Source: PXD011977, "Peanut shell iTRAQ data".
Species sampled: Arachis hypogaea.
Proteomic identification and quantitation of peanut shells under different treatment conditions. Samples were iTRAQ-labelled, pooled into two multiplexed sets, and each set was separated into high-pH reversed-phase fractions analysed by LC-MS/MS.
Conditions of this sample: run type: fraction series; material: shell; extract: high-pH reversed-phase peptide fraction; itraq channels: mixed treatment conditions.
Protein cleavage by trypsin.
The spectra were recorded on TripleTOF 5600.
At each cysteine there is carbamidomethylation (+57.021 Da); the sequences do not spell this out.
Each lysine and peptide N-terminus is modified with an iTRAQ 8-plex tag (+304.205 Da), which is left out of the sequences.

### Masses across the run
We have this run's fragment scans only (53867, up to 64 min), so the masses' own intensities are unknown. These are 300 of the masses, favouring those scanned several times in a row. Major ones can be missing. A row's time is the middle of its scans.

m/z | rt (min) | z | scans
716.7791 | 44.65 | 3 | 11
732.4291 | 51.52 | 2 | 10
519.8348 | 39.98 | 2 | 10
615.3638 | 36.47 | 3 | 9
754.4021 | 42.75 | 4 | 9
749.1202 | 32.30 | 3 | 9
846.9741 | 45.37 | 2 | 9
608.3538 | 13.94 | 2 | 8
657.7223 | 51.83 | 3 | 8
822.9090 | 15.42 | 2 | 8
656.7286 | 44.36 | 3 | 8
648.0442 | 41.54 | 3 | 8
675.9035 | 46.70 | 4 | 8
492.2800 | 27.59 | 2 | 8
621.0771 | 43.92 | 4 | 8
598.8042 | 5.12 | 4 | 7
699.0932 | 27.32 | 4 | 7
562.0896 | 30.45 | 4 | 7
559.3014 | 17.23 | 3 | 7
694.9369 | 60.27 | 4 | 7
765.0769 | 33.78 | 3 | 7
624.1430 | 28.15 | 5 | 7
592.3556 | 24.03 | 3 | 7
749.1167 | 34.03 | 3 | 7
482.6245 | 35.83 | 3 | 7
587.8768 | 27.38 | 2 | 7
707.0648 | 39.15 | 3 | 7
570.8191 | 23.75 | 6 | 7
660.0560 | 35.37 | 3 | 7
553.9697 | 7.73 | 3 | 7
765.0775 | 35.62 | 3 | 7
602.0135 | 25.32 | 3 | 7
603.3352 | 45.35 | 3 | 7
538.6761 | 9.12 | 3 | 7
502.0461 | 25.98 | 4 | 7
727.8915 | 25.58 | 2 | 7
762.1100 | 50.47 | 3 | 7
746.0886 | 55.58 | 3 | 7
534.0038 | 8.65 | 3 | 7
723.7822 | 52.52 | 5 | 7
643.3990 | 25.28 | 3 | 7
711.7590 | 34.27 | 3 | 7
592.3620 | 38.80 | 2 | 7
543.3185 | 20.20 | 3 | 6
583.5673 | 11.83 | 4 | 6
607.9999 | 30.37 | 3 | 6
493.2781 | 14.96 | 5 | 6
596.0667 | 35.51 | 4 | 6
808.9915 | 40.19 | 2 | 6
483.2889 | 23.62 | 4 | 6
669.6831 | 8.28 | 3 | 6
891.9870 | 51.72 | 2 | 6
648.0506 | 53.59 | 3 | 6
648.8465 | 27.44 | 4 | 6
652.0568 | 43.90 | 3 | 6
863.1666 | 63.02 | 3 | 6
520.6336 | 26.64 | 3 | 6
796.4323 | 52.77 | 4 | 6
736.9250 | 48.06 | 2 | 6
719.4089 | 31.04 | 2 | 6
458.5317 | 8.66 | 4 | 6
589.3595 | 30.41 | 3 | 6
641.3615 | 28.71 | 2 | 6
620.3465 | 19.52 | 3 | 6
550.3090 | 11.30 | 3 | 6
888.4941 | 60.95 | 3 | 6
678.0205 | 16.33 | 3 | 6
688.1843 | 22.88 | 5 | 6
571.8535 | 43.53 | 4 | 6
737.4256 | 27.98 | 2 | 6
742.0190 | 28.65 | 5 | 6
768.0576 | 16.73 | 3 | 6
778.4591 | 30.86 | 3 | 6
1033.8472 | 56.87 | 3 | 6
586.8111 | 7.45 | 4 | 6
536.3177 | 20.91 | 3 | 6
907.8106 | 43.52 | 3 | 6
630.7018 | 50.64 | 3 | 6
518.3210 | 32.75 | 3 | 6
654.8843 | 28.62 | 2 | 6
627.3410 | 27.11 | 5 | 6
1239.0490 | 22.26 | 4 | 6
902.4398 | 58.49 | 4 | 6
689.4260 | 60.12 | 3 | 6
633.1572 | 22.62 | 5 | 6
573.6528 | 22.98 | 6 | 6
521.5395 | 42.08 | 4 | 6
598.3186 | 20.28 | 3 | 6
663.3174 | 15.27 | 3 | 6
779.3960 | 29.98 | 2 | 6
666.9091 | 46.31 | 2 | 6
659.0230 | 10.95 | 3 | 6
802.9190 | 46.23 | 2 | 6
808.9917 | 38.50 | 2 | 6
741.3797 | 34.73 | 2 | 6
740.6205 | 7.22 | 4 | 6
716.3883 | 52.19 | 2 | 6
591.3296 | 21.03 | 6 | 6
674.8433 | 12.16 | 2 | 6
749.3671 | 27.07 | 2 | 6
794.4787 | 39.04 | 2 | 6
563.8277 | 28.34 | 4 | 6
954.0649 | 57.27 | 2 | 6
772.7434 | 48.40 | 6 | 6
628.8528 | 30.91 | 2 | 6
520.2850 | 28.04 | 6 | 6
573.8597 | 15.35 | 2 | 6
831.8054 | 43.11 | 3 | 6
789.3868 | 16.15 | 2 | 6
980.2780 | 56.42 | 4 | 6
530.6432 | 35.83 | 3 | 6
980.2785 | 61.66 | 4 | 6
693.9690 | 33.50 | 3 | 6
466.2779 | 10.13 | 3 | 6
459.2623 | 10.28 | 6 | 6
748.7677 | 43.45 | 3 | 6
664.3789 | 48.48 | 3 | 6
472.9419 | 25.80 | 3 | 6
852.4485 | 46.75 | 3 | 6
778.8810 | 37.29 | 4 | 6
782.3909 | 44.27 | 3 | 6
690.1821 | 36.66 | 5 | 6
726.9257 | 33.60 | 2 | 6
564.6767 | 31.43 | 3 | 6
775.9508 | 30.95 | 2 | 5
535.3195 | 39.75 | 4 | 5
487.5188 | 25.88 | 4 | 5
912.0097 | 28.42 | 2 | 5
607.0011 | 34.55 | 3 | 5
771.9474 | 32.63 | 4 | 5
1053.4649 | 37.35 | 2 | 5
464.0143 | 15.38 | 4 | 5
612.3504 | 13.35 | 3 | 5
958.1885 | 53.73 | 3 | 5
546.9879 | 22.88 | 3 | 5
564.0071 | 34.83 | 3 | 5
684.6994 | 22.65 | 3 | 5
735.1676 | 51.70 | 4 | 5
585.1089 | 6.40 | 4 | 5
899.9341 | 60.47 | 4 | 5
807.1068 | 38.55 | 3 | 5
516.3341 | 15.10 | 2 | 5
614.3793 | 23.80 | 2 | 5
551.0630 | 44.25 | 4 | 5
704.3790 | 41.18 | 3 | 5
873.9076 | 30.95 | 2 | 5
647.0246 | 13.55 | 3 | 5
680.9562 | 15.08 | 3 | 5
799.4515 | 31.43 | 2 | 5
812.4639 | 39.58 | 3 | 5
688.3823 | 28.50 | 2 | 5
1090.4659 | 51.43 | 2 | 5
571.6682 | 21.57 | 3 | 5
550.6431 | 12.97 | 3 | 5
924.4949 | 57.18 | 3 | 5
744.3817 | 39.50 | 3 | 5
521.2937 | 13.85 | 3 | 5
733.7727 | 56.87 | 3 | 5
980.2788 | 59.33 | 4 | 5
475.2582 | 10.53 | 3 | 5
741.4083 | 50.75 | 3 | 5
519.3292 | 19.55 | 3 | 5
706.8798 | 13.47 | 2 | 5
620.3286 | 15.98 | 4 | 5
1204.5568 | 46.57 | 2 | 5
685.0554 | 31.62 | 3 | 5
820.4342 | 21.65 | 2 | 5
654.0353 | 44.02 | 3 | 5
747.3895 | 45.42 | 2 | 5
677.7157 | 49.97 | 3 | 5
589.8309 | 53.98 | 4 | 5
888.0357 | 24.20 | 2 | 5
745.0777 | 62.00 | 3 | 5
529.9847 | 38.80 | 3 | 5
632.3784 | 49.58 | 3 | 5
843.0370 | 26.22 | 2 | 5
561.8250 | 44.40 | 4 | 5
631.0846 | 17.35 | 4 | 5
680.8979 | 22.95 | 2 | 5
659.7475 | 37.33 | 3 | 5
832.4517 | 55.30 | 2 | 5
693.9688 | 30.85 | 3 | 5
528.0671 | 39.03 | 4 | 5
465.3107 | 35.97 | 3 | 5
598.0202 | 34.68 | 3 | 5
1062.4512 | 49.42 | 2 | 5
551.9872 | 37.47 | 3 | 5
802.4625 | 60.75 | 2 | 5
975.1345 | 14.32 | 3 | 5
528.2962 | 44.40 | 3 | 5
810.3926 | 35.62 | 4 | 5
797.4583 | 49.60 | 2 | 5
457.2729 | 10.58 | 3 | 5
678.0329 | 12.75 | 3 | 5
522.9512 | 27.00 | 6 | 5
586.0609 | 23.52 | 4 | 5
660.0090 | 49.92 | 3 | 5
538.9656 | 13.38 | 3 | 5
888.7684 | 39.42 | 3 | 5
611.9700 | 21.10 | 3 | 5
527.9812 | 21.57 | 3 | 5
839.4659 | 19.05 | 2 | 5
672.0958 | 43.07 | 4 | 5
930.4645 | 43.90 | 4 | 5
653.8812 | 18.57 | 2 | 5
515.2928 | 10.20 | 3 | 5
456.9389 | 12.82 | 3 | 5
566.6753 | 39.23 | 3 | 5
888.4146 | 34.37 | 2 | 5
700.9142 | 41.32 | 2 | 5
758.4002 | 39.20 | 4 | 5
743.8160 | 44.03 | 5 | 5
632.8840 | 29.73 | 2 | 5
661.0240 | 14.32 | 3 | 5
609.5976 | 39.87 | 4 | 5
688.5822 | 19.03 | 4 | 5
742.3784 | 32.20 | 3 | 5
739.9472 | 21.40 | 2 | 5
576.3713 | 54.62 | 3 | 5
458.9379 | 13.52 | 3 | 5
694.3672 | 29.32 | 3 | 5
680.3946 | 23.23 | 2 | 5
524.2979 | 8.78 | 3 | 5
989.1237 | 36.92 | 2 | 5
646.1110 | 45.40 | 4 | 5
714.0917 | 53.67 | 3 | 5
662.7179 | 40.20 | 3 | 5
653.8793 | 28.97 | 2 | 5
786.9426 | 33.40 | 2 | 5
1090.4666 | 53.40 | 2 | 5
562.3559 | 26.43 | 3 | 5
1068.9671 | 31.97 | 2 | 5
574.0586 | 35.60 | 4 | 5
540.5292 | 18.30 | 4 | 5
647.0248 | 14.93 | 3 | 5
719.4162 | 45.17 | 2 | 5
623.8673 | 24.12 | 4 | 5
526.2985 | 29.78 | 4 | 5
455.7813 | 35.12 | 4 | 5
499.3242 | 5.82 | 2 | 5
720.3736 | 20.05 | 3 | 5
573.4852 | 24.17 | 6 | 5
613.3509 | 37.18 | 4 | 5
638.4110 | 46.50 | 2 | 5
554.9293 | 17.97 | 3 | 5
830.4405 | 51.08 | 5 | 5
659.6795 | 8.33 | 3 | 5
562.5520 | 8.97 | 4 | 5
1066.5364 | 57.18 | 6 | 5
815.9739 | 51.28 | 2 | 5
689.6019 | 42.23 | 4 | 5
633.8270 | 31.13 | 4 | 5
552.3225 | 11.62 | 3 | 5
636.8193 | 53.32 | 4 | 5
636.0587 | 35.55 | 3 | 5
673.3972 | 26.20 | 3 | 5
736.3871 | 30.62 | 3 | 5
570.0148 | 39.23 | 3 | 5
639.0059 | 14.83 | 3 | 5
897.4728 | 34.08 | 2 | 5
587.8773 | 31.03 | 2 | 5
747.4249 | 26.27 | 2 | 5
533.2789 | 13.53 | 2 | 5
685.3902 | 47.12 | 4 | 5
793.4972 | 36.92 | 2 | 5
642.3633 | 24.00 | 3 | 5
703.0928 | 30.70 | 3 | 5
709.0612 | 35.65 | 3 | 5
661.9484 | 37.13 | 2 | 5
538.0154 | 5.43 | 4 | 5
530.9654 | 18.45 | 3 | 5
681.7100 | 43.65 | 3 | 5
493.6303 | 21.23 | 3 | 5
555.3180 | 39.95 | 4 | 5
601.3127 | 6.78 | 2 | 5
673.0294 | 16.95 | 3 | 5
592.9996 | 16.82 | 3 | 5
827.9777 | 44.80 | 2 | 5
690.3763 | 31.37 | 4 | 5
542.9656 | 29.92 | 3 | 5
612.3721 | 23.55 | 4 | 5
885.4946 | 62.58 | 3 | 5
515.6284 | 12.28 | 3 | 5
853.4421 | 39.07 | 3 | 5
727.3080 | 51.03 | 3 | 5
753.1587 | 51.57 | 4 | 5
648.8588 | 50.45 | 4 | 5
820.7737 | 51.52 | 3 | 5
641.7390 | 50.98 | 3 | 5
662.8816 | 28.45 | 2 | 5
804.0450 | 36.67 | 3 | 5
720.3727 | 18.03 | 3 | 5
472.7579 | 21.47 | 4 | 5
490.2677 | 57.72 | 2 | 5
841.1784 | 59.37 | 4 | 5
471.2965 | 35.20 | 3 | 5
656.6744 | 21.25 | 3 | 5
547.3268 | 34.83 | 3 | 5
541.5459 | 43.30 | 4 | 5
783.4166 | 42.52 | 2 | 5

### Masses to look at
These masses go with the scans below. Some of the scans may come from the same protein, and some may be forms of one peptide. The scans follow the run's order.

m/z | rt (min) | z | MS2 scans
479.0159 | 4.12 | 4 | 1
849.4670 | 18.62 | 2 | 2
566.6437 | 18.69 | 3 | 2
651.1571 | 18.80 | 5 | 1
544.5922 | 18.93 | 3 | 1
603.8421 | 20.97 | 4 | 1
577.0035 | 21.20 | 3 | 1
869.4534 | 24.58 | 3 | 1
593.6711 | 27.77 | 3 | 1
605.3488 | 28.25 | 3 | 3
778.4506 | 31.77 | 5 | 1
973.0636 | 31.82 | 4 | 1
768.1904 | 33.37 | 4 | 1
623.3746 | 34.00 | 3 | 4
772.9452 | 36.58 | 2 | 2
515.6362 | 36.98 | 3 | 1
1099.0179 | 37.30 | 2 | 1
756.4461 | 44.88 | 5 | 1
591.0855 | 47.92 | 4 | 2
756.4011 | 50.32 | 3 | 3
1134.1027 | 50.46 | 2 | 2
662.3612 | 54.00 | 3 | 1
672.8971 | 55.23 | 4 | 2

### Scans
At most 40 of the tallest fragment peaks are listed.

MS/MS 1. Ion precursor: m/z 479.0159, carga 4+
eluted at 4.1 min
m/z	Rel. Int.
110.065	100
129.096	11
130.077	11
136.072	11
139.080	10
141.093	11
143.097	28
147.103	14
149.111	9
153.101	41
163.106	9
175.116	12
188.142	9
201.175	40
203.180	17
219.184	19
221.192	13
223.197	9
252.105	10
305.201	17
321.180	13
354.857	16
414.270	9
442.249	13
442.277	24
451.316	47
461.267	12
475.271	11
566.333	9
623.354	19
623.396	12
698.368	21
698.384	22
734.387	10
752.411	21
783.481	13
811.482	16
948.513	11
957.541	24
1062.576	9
Marked peaks: 354.857 = b7+++, 414.270 = a1, 442.277 = b1, 451.316 = y1, 623.354 = b3-H2O, 698.384 = b4, 734.387 = y4-H2O, 752.411 = y4, 783.481 = a5, 811.482 = b5, 948.513 = y6-NH3, 1062.576 = b7
Candidates, best first:
1. HAQGIHNVEGDK: 0.99
Source protein: Phosphoglycerate mutase-like protein (Ahy_B10g100802, A0A444WXN9)

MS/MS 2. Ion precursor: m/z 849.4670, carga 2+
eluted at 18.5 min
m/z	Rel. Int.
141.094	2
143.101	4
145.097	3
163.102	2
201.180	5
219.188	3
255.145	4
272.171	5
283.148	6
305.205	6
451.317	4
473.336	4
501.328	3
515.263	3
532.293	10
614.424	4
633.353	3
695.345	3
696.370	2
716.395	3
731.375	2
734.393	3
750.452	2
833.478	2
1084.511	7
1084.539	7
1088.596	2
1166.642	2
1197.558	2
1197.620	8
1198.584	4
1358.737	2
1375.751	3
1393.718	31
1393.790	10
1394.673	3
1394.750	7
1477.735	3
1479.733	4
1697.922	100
Marked peaks: 255.145 = y2-NH3, 272.171 = y2, 473.336 = a2, 501.328 = b2, 515.263 = y4-NH3, 532.293 = y4, 614.424 = b3, 695.345 = y5, 1084.511 = y10, 1166.642 = b9, 1697.922 = prec
Candidates, best first:
1. PVLGGSSTYPYPR: 0.85
Source protein: Lipoxygenase (Ahy_A09g046047, A0A445BNU6)

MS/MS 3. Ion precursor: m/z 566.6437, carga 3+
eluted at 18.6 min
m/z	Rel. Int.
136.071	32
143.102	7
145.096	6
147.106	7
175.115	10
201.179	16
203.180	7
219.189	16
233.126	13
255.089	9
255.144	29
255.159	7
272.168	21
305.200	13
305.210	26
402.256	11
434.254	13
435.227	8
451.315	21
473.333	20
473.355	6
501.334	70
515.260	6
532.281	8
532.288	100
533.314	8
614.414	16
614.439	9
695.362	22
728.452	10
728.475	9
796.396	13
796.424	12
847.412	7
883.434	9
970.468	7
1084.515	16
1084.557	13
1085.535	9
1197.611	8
Same neutral mass as scan 2, in a different charge state and at about the same time. Recurring here: scan 2's b2, b3, y2, y4, y5 and y10.
Marked peaks: 255.144 = y2-NH3, 272.168 = y2, 435.227 = y3, 473.333 = a2, 501.334 = b2, 515.260 = y4-NH3, 532.288 = y4, 614.414 = b3, 695.362 = y5, 728.452 = b5, 796.396 = y6, 883.434 = y7, 970.468 = y8, 1084.515 = y10, 1197.611 = y11
Candidates, best first:
1. PVLGGSSTYPYPR: 0.99
Source protein: Lipoxygenase (Ahy_A09g046047, A0A445BNU6)

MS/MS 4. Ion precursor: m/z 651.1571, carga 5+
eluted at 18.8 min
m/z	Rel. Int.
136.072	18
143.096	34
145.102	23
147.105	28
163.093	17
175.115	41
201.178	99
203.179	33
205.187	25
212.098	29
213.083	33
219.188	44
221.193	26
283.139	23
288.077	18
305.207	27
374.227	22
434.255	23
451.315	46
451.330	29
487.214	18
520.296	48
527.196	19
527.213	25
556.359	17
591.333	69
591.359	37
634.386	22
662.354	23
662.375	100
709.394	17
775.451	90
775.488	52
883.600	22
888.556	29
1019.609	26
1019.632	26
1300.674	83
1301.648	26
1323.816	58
Marked peaks: 283.139 = int. PNA, 305.207 = whole tag, 451.315 = y1, 520.296 = b2, 556.359 = y4++, 591.333 = b3, 662.375 = b4, 775.451 = b5, 883.600 = y2, 888.556 = b6, 1323.816 = y6
Candidates, best first:
1. SQAALIQDDGVPNAEDPDIDKK: 0.90
Source protein: Protein kinase domain-containing protein (Ahy_B05g074540, A0A444YZ99)

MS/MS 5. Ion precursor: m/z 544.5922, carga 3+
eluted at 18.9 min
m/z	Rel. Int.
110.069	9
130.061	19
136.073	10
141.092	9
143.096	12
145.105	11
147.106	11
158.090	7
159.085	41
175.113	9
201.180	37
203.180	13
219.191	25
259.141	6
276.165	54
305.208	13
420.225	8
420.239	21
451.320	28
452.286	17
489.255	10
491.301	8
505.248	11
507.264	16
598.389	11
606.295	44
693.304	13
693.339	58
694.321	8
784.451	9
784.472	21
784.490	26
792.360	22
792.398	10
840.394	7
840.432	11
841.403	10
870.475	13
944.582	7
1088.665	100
Marked peaks: 158.090 = y1-NH3, 259.141 = y2-NH3, 276.165 = y2, 305.208 = whole tag, 420.239 = b1, 489.255 = b2-H2O, 507.264 = b2, 606.295 = y5, 693.339 = b4, 792.360 = y6, 840.394 = b5
Candidates, best first:
1. DSADFWTNDTR: 0.99
Source protein: Lipoxygenase (Ahy_A09g046047, A0A445BNU6)

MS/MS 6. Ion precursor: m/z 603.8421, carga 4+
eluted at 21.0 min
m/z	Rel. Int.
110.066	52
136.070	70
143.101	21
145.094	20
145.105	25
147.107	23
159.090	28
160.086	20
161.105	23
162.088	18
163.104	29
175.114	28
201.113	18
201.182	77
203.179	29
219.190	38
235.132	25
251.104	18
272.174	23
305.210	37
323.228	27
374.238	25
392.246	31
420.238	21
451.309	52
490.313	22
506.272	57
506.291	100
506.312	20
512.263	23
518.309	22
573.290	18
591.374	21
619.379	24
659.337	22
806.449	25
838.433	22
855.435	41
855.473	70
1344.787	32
Marked peaks: 392.246 = b1, 506.291 = b2, 512.263 = y4, 591.374 = a3, 619.379 = b3, 659.337 = y5, 838.433 = y7-NH3, 855.473 = y7, 1344.787 = y9
Candidates, best first:
1. SNIADYVGKPVFHAER picked at isotope +1: 0.90
Source protein: Lon protease homolog, mitochondrial (Ahy_B09g096340, A0A444XK44)

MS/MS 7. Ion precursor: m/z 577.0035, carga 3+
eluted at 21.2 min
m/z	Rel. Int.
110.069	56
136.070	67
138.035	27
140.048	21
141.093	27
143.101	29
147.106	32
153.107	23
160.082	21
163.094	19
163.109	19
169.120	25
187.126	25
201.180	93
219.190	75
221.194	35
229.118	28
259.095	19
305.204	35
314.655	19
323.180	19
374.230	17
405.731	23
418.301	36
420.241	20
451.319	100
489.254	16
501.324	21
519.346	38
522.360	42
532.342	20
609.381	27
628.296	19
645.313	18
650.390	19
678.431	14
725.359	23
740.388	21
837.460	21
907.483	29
Marked peaks: no ion series assigned
Candidates, best first: no confident match

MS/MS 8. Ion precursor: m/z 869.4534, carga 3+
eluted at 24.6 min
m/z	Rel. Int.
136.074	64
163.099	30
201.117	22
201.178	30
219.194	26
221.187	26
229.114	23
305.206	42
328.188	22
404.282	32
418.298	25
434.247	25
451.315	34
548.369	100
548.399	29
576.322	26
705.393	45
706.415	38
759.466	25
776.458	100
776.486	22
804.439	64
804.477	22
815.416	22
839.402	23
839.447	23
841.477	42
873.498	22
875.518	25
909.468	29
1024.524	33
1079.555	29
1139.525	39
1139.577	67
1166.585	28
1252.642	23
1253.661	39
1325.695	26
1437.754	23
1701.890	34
Marked peaks: 136.074 = imm. Y, 404.282 = b1, 451.315 = y1, 548.369 = y2, 576.322 = b3, 776.458 = y4, 804.439 = b5, 875.518 = y5, 1024.524 = b7, 1252.642 = b9
Candidates, best first:
1. VGDEVYGDINEYAVNNPK picked at isotope +2: 0.60
2. VGDEVYGDIN(deam)EYAVNNPK picked at isotope +1: 0.40
The extra dalton could be deamidation or an isotope peak.
Source protein: Enoyl reductase (ER) domain-containing protein (Ahy_B05g075796, A0A444Z207)

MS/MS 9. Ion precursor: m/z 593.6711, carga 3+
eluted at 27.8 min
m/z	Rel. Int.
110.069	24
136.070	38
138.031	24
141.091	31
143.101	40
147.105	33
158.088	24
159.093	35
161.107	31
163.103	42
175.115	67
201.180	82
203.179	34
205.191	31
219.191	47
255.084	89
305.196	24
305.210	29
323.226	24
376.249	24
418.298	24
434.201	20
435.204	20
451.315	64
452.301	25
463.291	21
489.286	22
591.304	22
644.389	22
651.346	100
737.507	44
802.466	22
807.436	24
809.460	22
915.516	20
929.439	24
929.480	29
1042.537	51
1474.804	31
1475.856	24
Marked peaks: 175.115 = y1, 305.210 = whole tag, 434.201 = y3-NH3, 651.346 = y5, 737.507 = b1, 929.439 = y7, 1042.537 = y8, 1475.856 = b7
Candidates, best first:
1. KLYDSIFER: 0.90
Source protein: EF-hand domain-containing protein (Ahy_A01g003983, A0A445EUE7)

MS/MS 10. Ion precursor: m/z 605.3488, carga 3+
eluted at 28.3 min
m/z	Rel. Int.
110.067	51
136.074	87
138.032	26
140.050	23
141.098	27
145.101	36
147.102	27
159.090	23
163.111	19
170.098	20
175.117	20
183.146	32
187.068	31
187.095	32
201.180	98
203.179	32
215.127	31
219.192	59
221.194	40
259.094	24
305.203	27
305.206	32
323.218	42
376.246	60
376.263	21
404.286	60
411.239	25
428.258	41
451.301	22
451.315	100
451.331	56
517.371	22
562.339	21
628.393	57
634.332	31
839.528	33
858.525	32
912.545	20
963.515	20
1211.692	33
Marked peaks: 323.218 = y3++, 376.246 = b1, 451.315 = y1, 562.339 = y9++, 628.393 = y3-NH3, 634.332 = b3, 839.528 = y5
Candidates, best first:
1. AEEGAAAAPPPPK: 0.65
Source protein: Nucleobase-ascorbate transporter (Ahy_A05g025395, A0A445D8J6), if the peptide is right

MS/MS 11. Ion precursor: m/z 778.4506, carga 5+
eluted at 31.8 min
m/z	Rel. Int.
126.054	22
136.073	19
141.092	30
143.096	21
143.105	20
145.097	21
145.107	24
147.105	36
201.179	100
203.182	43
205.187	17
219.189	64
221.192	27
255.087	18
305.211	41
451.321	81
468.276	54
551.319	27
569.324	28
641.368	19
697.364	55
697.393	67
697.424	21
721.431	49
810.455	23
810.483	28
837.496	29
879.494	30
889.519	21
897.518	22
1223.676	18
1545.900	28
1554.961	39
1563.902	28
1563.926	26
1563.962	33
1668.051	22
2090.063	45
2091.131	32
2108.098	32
Marked peaks: 305.211 = whole tag, 451.321 = y1, 468.276 = b1, 551.319 = b2-H2O, 569.324 = b2, 697.393 = b4, 721.431 = y8++, 810.455 = b5, 837.496 = y5, 879.494 = b6-H2O, 1545.900 = b9-H2O, 1554.961 = y9, 1563.902 = b9, 2090.063 = b15-H2O, 2108.098 = b15
Candidates, best first:
1. YTAGISFSKPDSSASIILGDKGDTIK: 0.90
Source protein: Mitochondrial outer membrane protein porin (Ahy_B05g079689, A0A444ZAL2)

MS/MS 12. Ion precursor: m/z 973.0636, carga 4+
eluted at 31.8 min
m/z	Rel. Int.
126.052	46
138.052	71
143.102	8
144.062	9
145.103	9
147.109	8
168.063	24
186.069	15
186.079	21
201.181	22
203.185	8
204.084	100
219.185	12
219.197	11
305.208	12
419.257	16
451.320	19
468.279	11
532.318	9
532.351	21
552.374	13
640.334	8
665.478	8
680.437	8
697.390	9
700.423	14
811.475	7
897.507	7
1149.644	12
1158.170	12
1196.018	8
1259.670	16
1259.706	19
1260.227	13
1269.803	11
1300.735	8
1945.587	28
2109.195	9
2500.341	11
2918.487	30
Marked peaks: 419.257 = y5++, 451.320 = y1, 468.279 = b1, 697.390 = b4, 897.507 = b6, 1269.803 = y6
Candidates, best first:
1. YTAGISFSKPDSSASIILGDKGDTIK picked at isotope +1: 0.60
Source protein: Mitochondrial outer membrane protein porin (Ahy_B05g079689, A0A444ZAL2), if the peptide is right

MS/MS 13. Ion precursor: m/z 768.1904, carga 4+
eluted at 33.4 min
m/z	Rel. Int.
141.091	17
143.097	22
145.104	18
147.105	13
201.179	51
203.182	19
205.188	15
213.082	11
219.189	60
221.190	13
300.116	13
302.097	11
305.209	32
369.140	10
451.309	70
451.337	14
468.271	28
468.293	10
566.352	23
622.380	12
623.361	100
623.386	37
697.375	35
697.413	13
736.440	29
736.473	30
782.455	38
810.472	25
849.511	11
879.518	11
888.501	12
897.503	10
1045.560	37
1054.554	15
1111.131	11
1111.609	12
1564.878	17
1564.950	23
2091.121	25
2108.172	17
Marked peaks: 300.116 = int. PDS, 468.271 = b1, 566.352 = y2, 623.361 = y3, 697.375 = b4, 736.440 = y4, 782.455 = b9++, 810.472 = b5, 888.501 = b11++, 897.503 = b6, 1045.560 = b15-H2O++, 1054.554 = b15++, 2091.121 = b15-NH3
Candidates, best first:
1. YTAGISFSKPDSSASIILGDK: 0.99
Source protein: Mitochondrial outer membrane protein porin (Ahy_B05g079689, A0A444ZAL2)

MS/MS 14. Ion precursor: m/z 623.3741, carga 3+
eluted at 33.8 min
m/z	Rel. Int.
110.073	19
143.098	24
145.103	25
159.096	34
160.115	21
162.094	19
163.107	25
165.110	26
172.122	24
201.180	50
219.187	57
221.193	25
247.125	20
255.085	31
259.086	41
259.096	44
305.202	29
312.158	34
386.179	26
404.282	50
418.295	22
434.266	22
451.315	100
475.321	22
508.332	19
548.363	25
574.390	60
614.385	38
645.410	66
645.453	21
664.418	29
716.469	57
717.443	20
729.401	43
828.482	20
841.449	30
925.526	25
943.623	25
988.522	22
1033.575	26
Marked peaks: 312.158 = int. PVD, 404.282 = b1, 451.315 = y1, 574.390 = b3, 614.385 = y2, 716.469 = b5, 729.401 = y3, 828.482 = y4, 925.526 = y5
Candidates, best first:
1. VVAAALNPVDYK: 0.98
Source protein: Enoyl reductase (ER) domain-containing protein (Ahy_B05g075796, A0A444Z207)

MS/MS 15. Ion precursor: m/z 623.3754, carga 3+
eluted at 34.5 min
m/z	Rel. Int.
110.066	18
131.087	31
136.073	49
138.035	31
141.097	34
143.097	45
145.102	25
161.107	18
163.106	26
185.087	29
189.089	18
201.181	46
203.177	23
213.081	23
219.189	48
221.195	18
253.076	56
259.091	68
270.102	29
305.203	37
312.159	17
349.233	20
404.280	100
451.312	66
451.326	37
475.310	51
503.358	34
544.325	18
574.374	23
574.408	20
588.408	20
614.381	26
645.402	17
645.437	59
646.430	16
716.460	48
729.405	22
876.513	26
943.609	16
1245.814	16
Same precursor as scan 14. The peaks in common include that scan's b1, b5, y1, y2 and y3.
Marked peaks: 404.280 = b1, 451.312 = y1, 614.381 = y2, 716.460 = b5, 729.405 = y3
Candidates, best first:
1. VVAAALNPVDYK: 0.99
Source protein: Enoyl reductase (ER) domain-containing protein (Ahy_B05g075796, A0A444Z207)

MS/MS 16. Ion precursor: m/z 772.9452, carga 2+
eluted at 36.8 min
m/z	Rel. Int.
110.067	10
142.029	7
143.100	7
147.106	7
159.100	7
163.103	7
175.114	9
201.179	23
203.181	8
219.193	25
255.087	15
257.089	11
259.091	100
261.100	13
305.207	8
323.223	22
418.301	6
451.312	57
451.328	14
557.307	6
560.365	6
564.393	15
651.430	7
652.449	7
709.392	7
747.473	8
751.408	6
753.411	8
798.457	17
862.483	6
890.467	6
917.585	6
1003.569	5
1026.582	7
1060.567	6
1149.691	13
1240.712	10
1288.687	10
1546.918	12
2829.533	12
Marked peaks: 557.307 = y5, 798.457 = y8
Candidates, best first:
1. TILDGLAPLGDR: 0.60
Source protein: Protein kinase domain-containing protein (Ahy_B05g074540, A0A444YZ99), if the peptide is right

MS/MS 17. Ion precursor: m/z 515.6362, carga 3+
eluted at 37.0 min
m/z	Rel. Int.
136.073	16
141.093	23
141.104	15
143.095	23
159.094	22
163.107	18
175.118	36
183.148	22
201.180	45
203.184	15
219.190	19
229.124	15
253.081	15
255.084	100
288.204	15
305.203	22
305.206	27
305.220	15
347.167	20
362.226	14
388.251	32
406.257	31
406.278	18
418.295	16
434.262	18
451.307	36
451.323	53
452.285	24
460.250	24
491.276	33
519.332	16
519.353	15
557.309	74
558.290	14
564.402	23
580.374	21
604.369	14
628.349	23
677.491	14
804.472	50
Marked peaks: 175.118 = y1, 347.167 = y3, 406.257 = b1, 460.250 = y4, 519.353 = b2, 557.309 = y5, 628.349 = y6, 804.472 = b5
Candidates, best first:
1. TILDGLAPLGDR: 0.99
Source protein: Protein kinase domain-containing protein (Ahy_B05g074540, A0A444YZ99)

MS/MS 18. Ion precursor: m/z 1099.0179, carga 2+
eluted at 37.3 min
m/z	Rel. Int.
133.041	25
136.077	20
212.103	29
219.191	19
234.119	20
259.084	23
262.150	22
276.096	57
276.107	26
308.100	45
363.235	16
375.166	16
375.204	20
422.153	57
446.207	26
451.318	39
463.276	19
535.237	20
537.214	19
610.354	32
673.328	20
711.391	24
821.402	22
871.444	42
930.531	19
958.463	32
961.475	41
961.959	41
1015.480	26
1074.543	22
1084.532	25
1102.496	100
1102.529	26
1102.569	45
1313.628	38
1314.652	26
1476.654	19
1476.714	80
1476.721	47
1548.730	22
Marked peaks: 136.077 = imm. Y, 276.096 = y2, 375.166 = int. PNY, 375.204 = int. INF, 422.153 = int. NFC, 446.207 = int. PNYA, 463.276 = b2, 535.237 = int. INFC, 537.214 = y4, 610.354 = b3, 673.328 = int. PNYAIN, 711.391 = b4, 871.444 = b5, 958.463 = b6, 1015.480 = b7, 1102.529 = b8, 1313.628 = b10, 1476.654 = b11
Candidates, best first:
1. GTFTCSGSPNYAINFCP: 0.99
Source protein: Thaumatin-like protein (Ahy_A02g005535, A0A445E6Y1)

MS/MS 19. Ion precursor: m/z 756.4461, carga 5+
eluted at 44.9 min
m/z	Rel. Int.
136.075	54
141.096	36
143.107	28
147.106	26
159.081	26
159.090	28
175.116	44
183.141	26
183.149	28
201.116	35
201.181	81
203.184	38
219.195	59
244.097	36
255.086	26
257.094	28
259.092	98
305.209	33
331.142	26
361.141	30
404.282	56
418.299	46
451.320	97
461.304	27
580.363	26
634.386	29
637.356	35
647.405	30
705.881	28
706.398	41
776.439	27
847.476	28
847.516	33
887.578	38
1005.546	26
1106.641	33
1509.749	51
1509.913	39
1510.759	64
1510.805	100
Marked peaks: 159.090 = imm. W, 175.116 = y1, 305.209 = whole tag, 418.299 = b1, 634.386 = y9++, 647.405 = b4, 776.439 = b5, 847.476 = b6
Candidates, best first:
1. IATGEAISGWFPILSSSGKPPKPNAALR: 0.60
Source protein: Phospholipase D (Ahy_Scaffold1g107167, A0A444WUT3), if the peptide is right

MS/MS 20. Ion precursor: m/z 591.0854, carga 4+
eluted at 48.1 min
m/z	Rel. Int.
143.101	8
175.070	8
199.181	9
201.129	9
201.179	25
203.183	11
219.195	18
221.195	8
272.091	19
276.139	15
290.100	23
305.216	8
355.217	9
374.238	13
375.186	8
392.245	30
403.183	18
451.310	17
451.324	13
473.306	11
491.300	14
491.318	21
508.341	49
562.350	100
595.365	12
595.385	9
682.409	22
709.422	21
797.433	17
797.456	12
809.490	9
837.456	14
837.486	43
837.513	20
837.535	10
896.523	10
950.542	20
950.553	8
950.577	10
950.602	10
Marked peaks: 175.070 = int. SS, 272.091 = int. SSD-H2O, 290.100 = int. SSD, 305.216 = whole tag, 392.245 = b1, 403.183 = int. ISSD, 451.324 = y1, 473.306 = b2-H2O, 491.318 = b2, 508.341 = y2, 562.350 = b3, 595.365 = y3, 682.409 = y4, 709.422 = b4, 797.433 = y5, 837.486 = b5, 950.553 = b6
Candidates, best first:
1. SVAFQLISSDIVDSSGK: 0.99
Source protein: Lipoxygenase (Ahy_A09g046047, A0A445BNU6)

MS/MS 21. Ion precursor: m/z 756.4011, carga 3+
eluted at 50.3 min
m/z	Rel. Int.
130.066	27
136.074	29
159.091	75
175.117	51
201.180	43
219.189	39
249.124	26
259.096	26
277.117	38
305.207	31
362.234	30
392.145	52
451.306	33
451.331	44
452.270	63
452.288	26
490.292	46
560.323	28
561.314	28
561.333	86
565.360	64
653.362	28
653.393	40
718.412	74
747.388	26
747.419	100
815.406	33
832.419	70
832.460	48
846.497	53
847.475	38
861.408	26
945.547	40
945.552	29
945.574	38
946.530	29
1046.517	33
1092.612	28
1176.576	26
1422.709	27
Marked peaks: 159.091 = imm. W, 175.117 = y1, 362.234 = b1, 392.145 = int. FED, 490.292 = b2, 560.323 = y5, 561.333 = b3, 747.419 = b4, 815.406 = y8-NH3, 832.419 = y8, 945.547 = b6, 1046.517 = y10, 1092.612 = b7
Candidates, best first:
1. GQAWVVFEDVNSASNALR: 0.99
Source protein: RRM domain-containing protein (Ahy_B06g080555, A0A444YIA4)

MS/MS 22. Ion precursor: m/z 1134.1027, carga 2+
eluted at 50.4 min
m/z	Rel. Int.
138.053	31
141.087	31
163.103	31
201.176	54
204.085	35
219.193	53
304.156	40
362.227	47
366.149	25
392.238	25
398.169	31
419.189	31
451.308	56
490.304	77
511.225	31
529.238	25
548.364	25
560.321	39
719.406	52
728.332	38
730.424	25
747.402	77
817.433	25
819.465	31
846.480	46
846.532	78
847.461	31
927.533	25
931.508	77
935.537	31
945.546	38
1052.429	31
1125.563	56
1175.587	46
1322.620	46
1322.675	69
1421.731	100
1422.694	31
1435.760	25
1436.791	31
The same neutral mass as scan 21, at another charge and at about the same time. Recurring here: scan 21's b4, b6 and y5.
Marked peaks: 560.321 = y5, 747.402 = b4, 846.480 = b5, 927.533 = b6-H2O, 931.508 = y9, 945.546 = b6, 1125.563 = prec-NH3++, 1175.587 = y11, 1322.620 = y12, 1435.760 = b10
Candidates, best first:
1. GQAWVVFEDVNSASNALR: 0.90
Source protein: RRM domain-containing protein (Ahy_B06g080555, A0A444YIA4)

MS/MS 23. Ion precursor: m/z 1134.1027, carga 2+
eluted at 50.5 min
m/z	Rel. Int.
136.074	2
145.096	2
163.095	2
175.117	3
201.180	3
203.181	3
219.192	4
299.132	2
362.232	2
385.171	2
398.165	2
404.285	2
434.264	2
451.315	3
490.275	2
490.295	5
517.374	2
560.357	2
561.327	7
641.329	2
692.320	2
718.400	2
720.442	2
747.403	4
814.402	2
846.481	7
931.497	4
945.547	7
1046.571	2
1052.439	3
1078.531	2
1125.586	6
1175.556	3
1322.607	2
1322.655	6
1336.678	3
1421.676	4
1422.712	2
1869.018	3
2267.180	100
The same precursor as scan 22 and at about the same time. The peaks in common include scan 22's b4, b5, b6 and y9.
Marked peaks: 175.117 = y1, 362.232 = b1, 490.295 = b2, 561.327 = b3, 747.403 = b4, 814.402 = y8-H2O, 846.481 = b5, 931.497 = y9, 945.547 = b6, 1125.586 = prec-NH3++, 1175.556 = y11, 1322.655 = y12, 1336.678 = b9, 1421.676 = y13
Candidates, best first:
1. GQAWVVFEDVNSASNALR: 0.99
Source protein: RRM domain-containing protein (Ahy_B06g080555, A0A444YIA4)

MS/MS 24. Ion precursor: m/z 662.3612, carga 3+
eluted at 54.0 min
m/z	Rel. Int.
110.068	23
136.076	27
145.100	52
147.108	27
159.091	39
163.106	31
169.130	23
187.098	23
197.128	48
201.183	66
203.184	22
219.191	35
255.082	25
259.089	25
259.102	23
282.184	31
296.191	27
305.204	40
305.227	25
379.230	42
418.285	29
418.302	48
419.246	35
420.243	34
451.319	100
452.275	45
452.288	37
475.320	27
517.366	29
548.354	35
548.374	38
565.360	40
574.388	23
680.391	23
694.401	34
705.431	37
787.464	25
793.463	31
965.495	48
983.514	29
Marked peaks: 418.302 = b1, 451.319 = y1, 565.360 = y2
Candidates, best first:
1. INHTNM(ox)NTSSNK: 0.15
2. AGWLPADDGSYPK: 0.10
The evidence is split between these peptides.
Source protein: Zinc finger PHD-type domain-containing protein (Ahy_B09g097310, A0A444XNZ6), if the peptide is right

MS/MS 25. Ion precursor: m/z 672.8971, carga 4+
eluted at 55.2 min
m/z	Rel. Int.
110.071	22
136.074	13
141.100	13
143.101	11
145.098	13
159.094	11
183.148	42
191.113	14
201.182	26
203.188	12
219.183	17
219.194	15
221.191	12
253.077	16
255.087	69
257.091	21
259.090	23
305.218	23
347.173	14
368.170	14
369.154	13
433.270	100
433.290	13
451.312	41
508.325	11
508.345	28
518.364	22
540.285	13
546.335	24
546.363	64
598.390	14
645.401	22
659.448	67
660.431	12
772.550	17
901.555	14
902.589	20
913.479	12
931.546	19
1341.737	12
Marked peaks: 110.071 = imm. H, 159.094 = imm. W, 347.173 = int. FAQ, 433.270 = b1, 451.312 = y1, 508.345 = y2, 518.364 = a2, 546.363 = b2, 645.401 = y3, 659.448 = b3, 901.555 = b5, 1341.737 = y9-NH3
Candidates, best first:
1. QILIEPIFAQWIQSAHGK picked at isotope +1: 0.85
Source protein: Photosystem I P700 chlorophyll a apoprotein A1 (Ahy_A01g004097, A0A445EUW8)

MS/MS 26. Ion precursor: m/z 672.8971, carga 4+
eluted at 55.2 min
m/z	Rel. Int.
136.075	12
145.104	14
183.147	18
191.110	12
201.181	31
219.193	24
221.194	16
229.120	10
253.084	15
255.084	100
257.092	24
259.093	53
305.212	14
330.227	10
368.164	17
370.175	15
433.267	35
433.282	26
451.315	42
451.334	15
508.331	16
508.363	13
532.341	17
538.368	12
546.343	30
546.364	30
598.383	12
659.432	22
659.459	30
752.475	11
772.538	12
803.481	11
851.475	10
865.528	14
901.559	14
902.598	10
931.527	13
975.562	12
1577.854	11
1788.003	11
Marked peaks: 305.212 = whole tag, 433.267 = b1, 451.315 = y1, 508.331 = y2, 546.364 = b2, 659.432 = b3, 772.538 = b4, 803.481 = y5, 901.559 = b5, 931.527 = y6
Candidates, best first:
1. QILIEPIFAQWIQSAHGK picked at isotope +1: 0.80
2. QILIEPIFAQ(deam)WIQSAHGK: 0.05
The extra dalton could be deamidation or an isotope peak.
Source protein: Photosystem I P700 chlorophyll a apoprotein A1 (Ahy_A01g004097, A0A445EUW8)

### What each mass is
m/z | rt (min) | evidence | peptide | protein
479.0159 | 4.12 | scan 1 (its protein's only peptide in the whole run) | HAQGIHNVEGDK | Phosphoglycerate mutase-like protein (A0A444WXN9) (rests on one peptide)
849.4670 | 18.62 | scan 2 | PVLGGSSTYPYPR | Lipoxygenase (A0A445BNU6)
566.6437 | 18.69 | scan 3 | PVLGGSSTYPYPR | Lipoxygenase (A0A445BNU6)
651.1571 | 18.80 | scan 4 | SQAALIQDDGVPNAEDPDIDKK | Protein kinase domain-containing protein (A0A444YZ99)
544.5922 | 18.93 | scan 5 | DSADFWTNDTR | Lipoxygenase (A0A445BNU6)
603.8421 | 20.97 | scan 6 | SNIADYVGKPVFHAER picked at isotope +1 | Lon protease homolog, mitochondrial (A0A444XK44)
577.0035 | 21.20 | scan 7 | not assigned | -
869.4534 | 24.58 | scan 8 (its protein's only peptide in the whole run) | VGDEVYGDINEYAVNNPK picked at isotope +2 (uncertain) | Enoyl reductase (ER) domain-containing protein (A0A444Z207) (rests on one peptide)
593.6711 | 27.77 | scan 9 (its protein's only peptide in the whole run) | KLYDSIFER | EF-hand domain-containing protein (A0A445EUE7) (rests on one peptide)
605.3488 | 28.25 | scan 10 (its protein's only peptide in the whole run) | AEEGAAAAPPPPK (uncertain) | Nucleobase-ascorbate transporter (A0A445D8J6), if the peptide is right (rests on one peptide)
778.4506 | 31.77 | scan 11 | YTAGISFSKPDSSASIILGDKGDTIK | Mitochondrial outer membrane protein porin (A0A444ZAL2)
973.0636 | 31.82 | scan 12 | YTAGISFSKPDSSASIILGDKGDTIK picked at isotope +1 (uncertain) | Mitochondrial outer membrane protein porin (A0A444ZAL2), if the peptide is right
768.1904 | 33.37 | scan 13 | YTAGISFSKPDSSASIILGDK | Mitochondrial outer membrane protein porin (A0A444ZAL2)
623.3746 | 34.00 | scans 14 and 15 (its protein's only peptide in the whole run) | VVAAALNPVDYK | Enoyl reductase (ER) domain-containing protein (A0A444Z207) (rests on one peptide)
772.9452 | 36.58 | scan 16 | TILDGLAPLGDR (uncertain) | Protein kinase domain-containing protein (A0A444YZ99), if the peptide is right
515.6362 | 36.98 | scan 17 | TILDGLAPLGDR | Protein kinase domain-containing protein (A0A444YZ99)
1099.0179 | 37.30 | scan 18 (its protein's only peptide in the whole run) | GTFTCSGSPNYAINFCP | Thaumatin-like protein (A0A445E6Y1) (rests on one peptide)
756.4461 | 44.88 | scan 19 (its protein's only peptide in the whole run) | IATGEAISGWFPILSSSGKPPKPNAALR (uncertain) | Phospholipase D (A0A444WUT3), if the peptide is right (rests on one peptide)
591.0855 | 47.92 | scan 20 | SVAFQLISSDIVDSSGK | Lipoxygenase (A0A445BNU6)
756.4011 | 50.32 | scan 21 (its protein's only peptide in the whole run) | GQAWVVFEDVNSASNALR | RRM domain-containing protein (A0A444YIA4) (rests on one peptide)
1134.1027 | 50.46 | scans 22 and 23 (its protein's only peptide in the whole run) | GQAWVVFEDVNSASNALR | RRM domain-containing protein (A0A444YIA4) (rests on one peptide)
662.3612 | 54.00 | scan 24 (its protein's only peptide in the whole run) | INHTNM(ox)NTSSNK (only a guess) | Zinc finger PHD-type domain-containing protein (A0A444XNZ6), if the peptide is right (rests on one peptide)
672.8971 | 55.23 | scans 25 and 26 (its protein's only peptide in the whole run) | QILIEPIFAQWIQSAHGK picked at isotope +1 | Photosystem I P700 chlorophyll a apoprotein A1 (A0A445EUW8) (rests on one peptide)

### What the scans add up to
- Scans 2, 3, 5 and 20: 3 peptides of Lipoxygenase (Ahy_A09g046047, A0A445BNU6). These scans cover residues 53-69, 219-231 and 784-794 of its 855 residues.
- Scans 4 and 17: 2 peptides of Protein kinase domain-containing protein (Ahy_B05g074540, A0A444YZ99). These scans cover residues 289-300 and 372-393 of its 696 residues. Scan 16 may belong here too.
- Scans 8, 14 and 15: 2 peptides of Enoyl reductase (ER) domain-containing protein (Ahy_B05g075796, A0A444Z207). These scans cover residues 74-85 and 122-139 of its 348 residues.
- Scans 11 and 13: 2 peptides of Mitochondrial outer membrane protein porin (Ahy_B05g079689, A0A444ZAL2). These scans cover residues 196-221 of its 314 residues. Scan 12 may belong here too.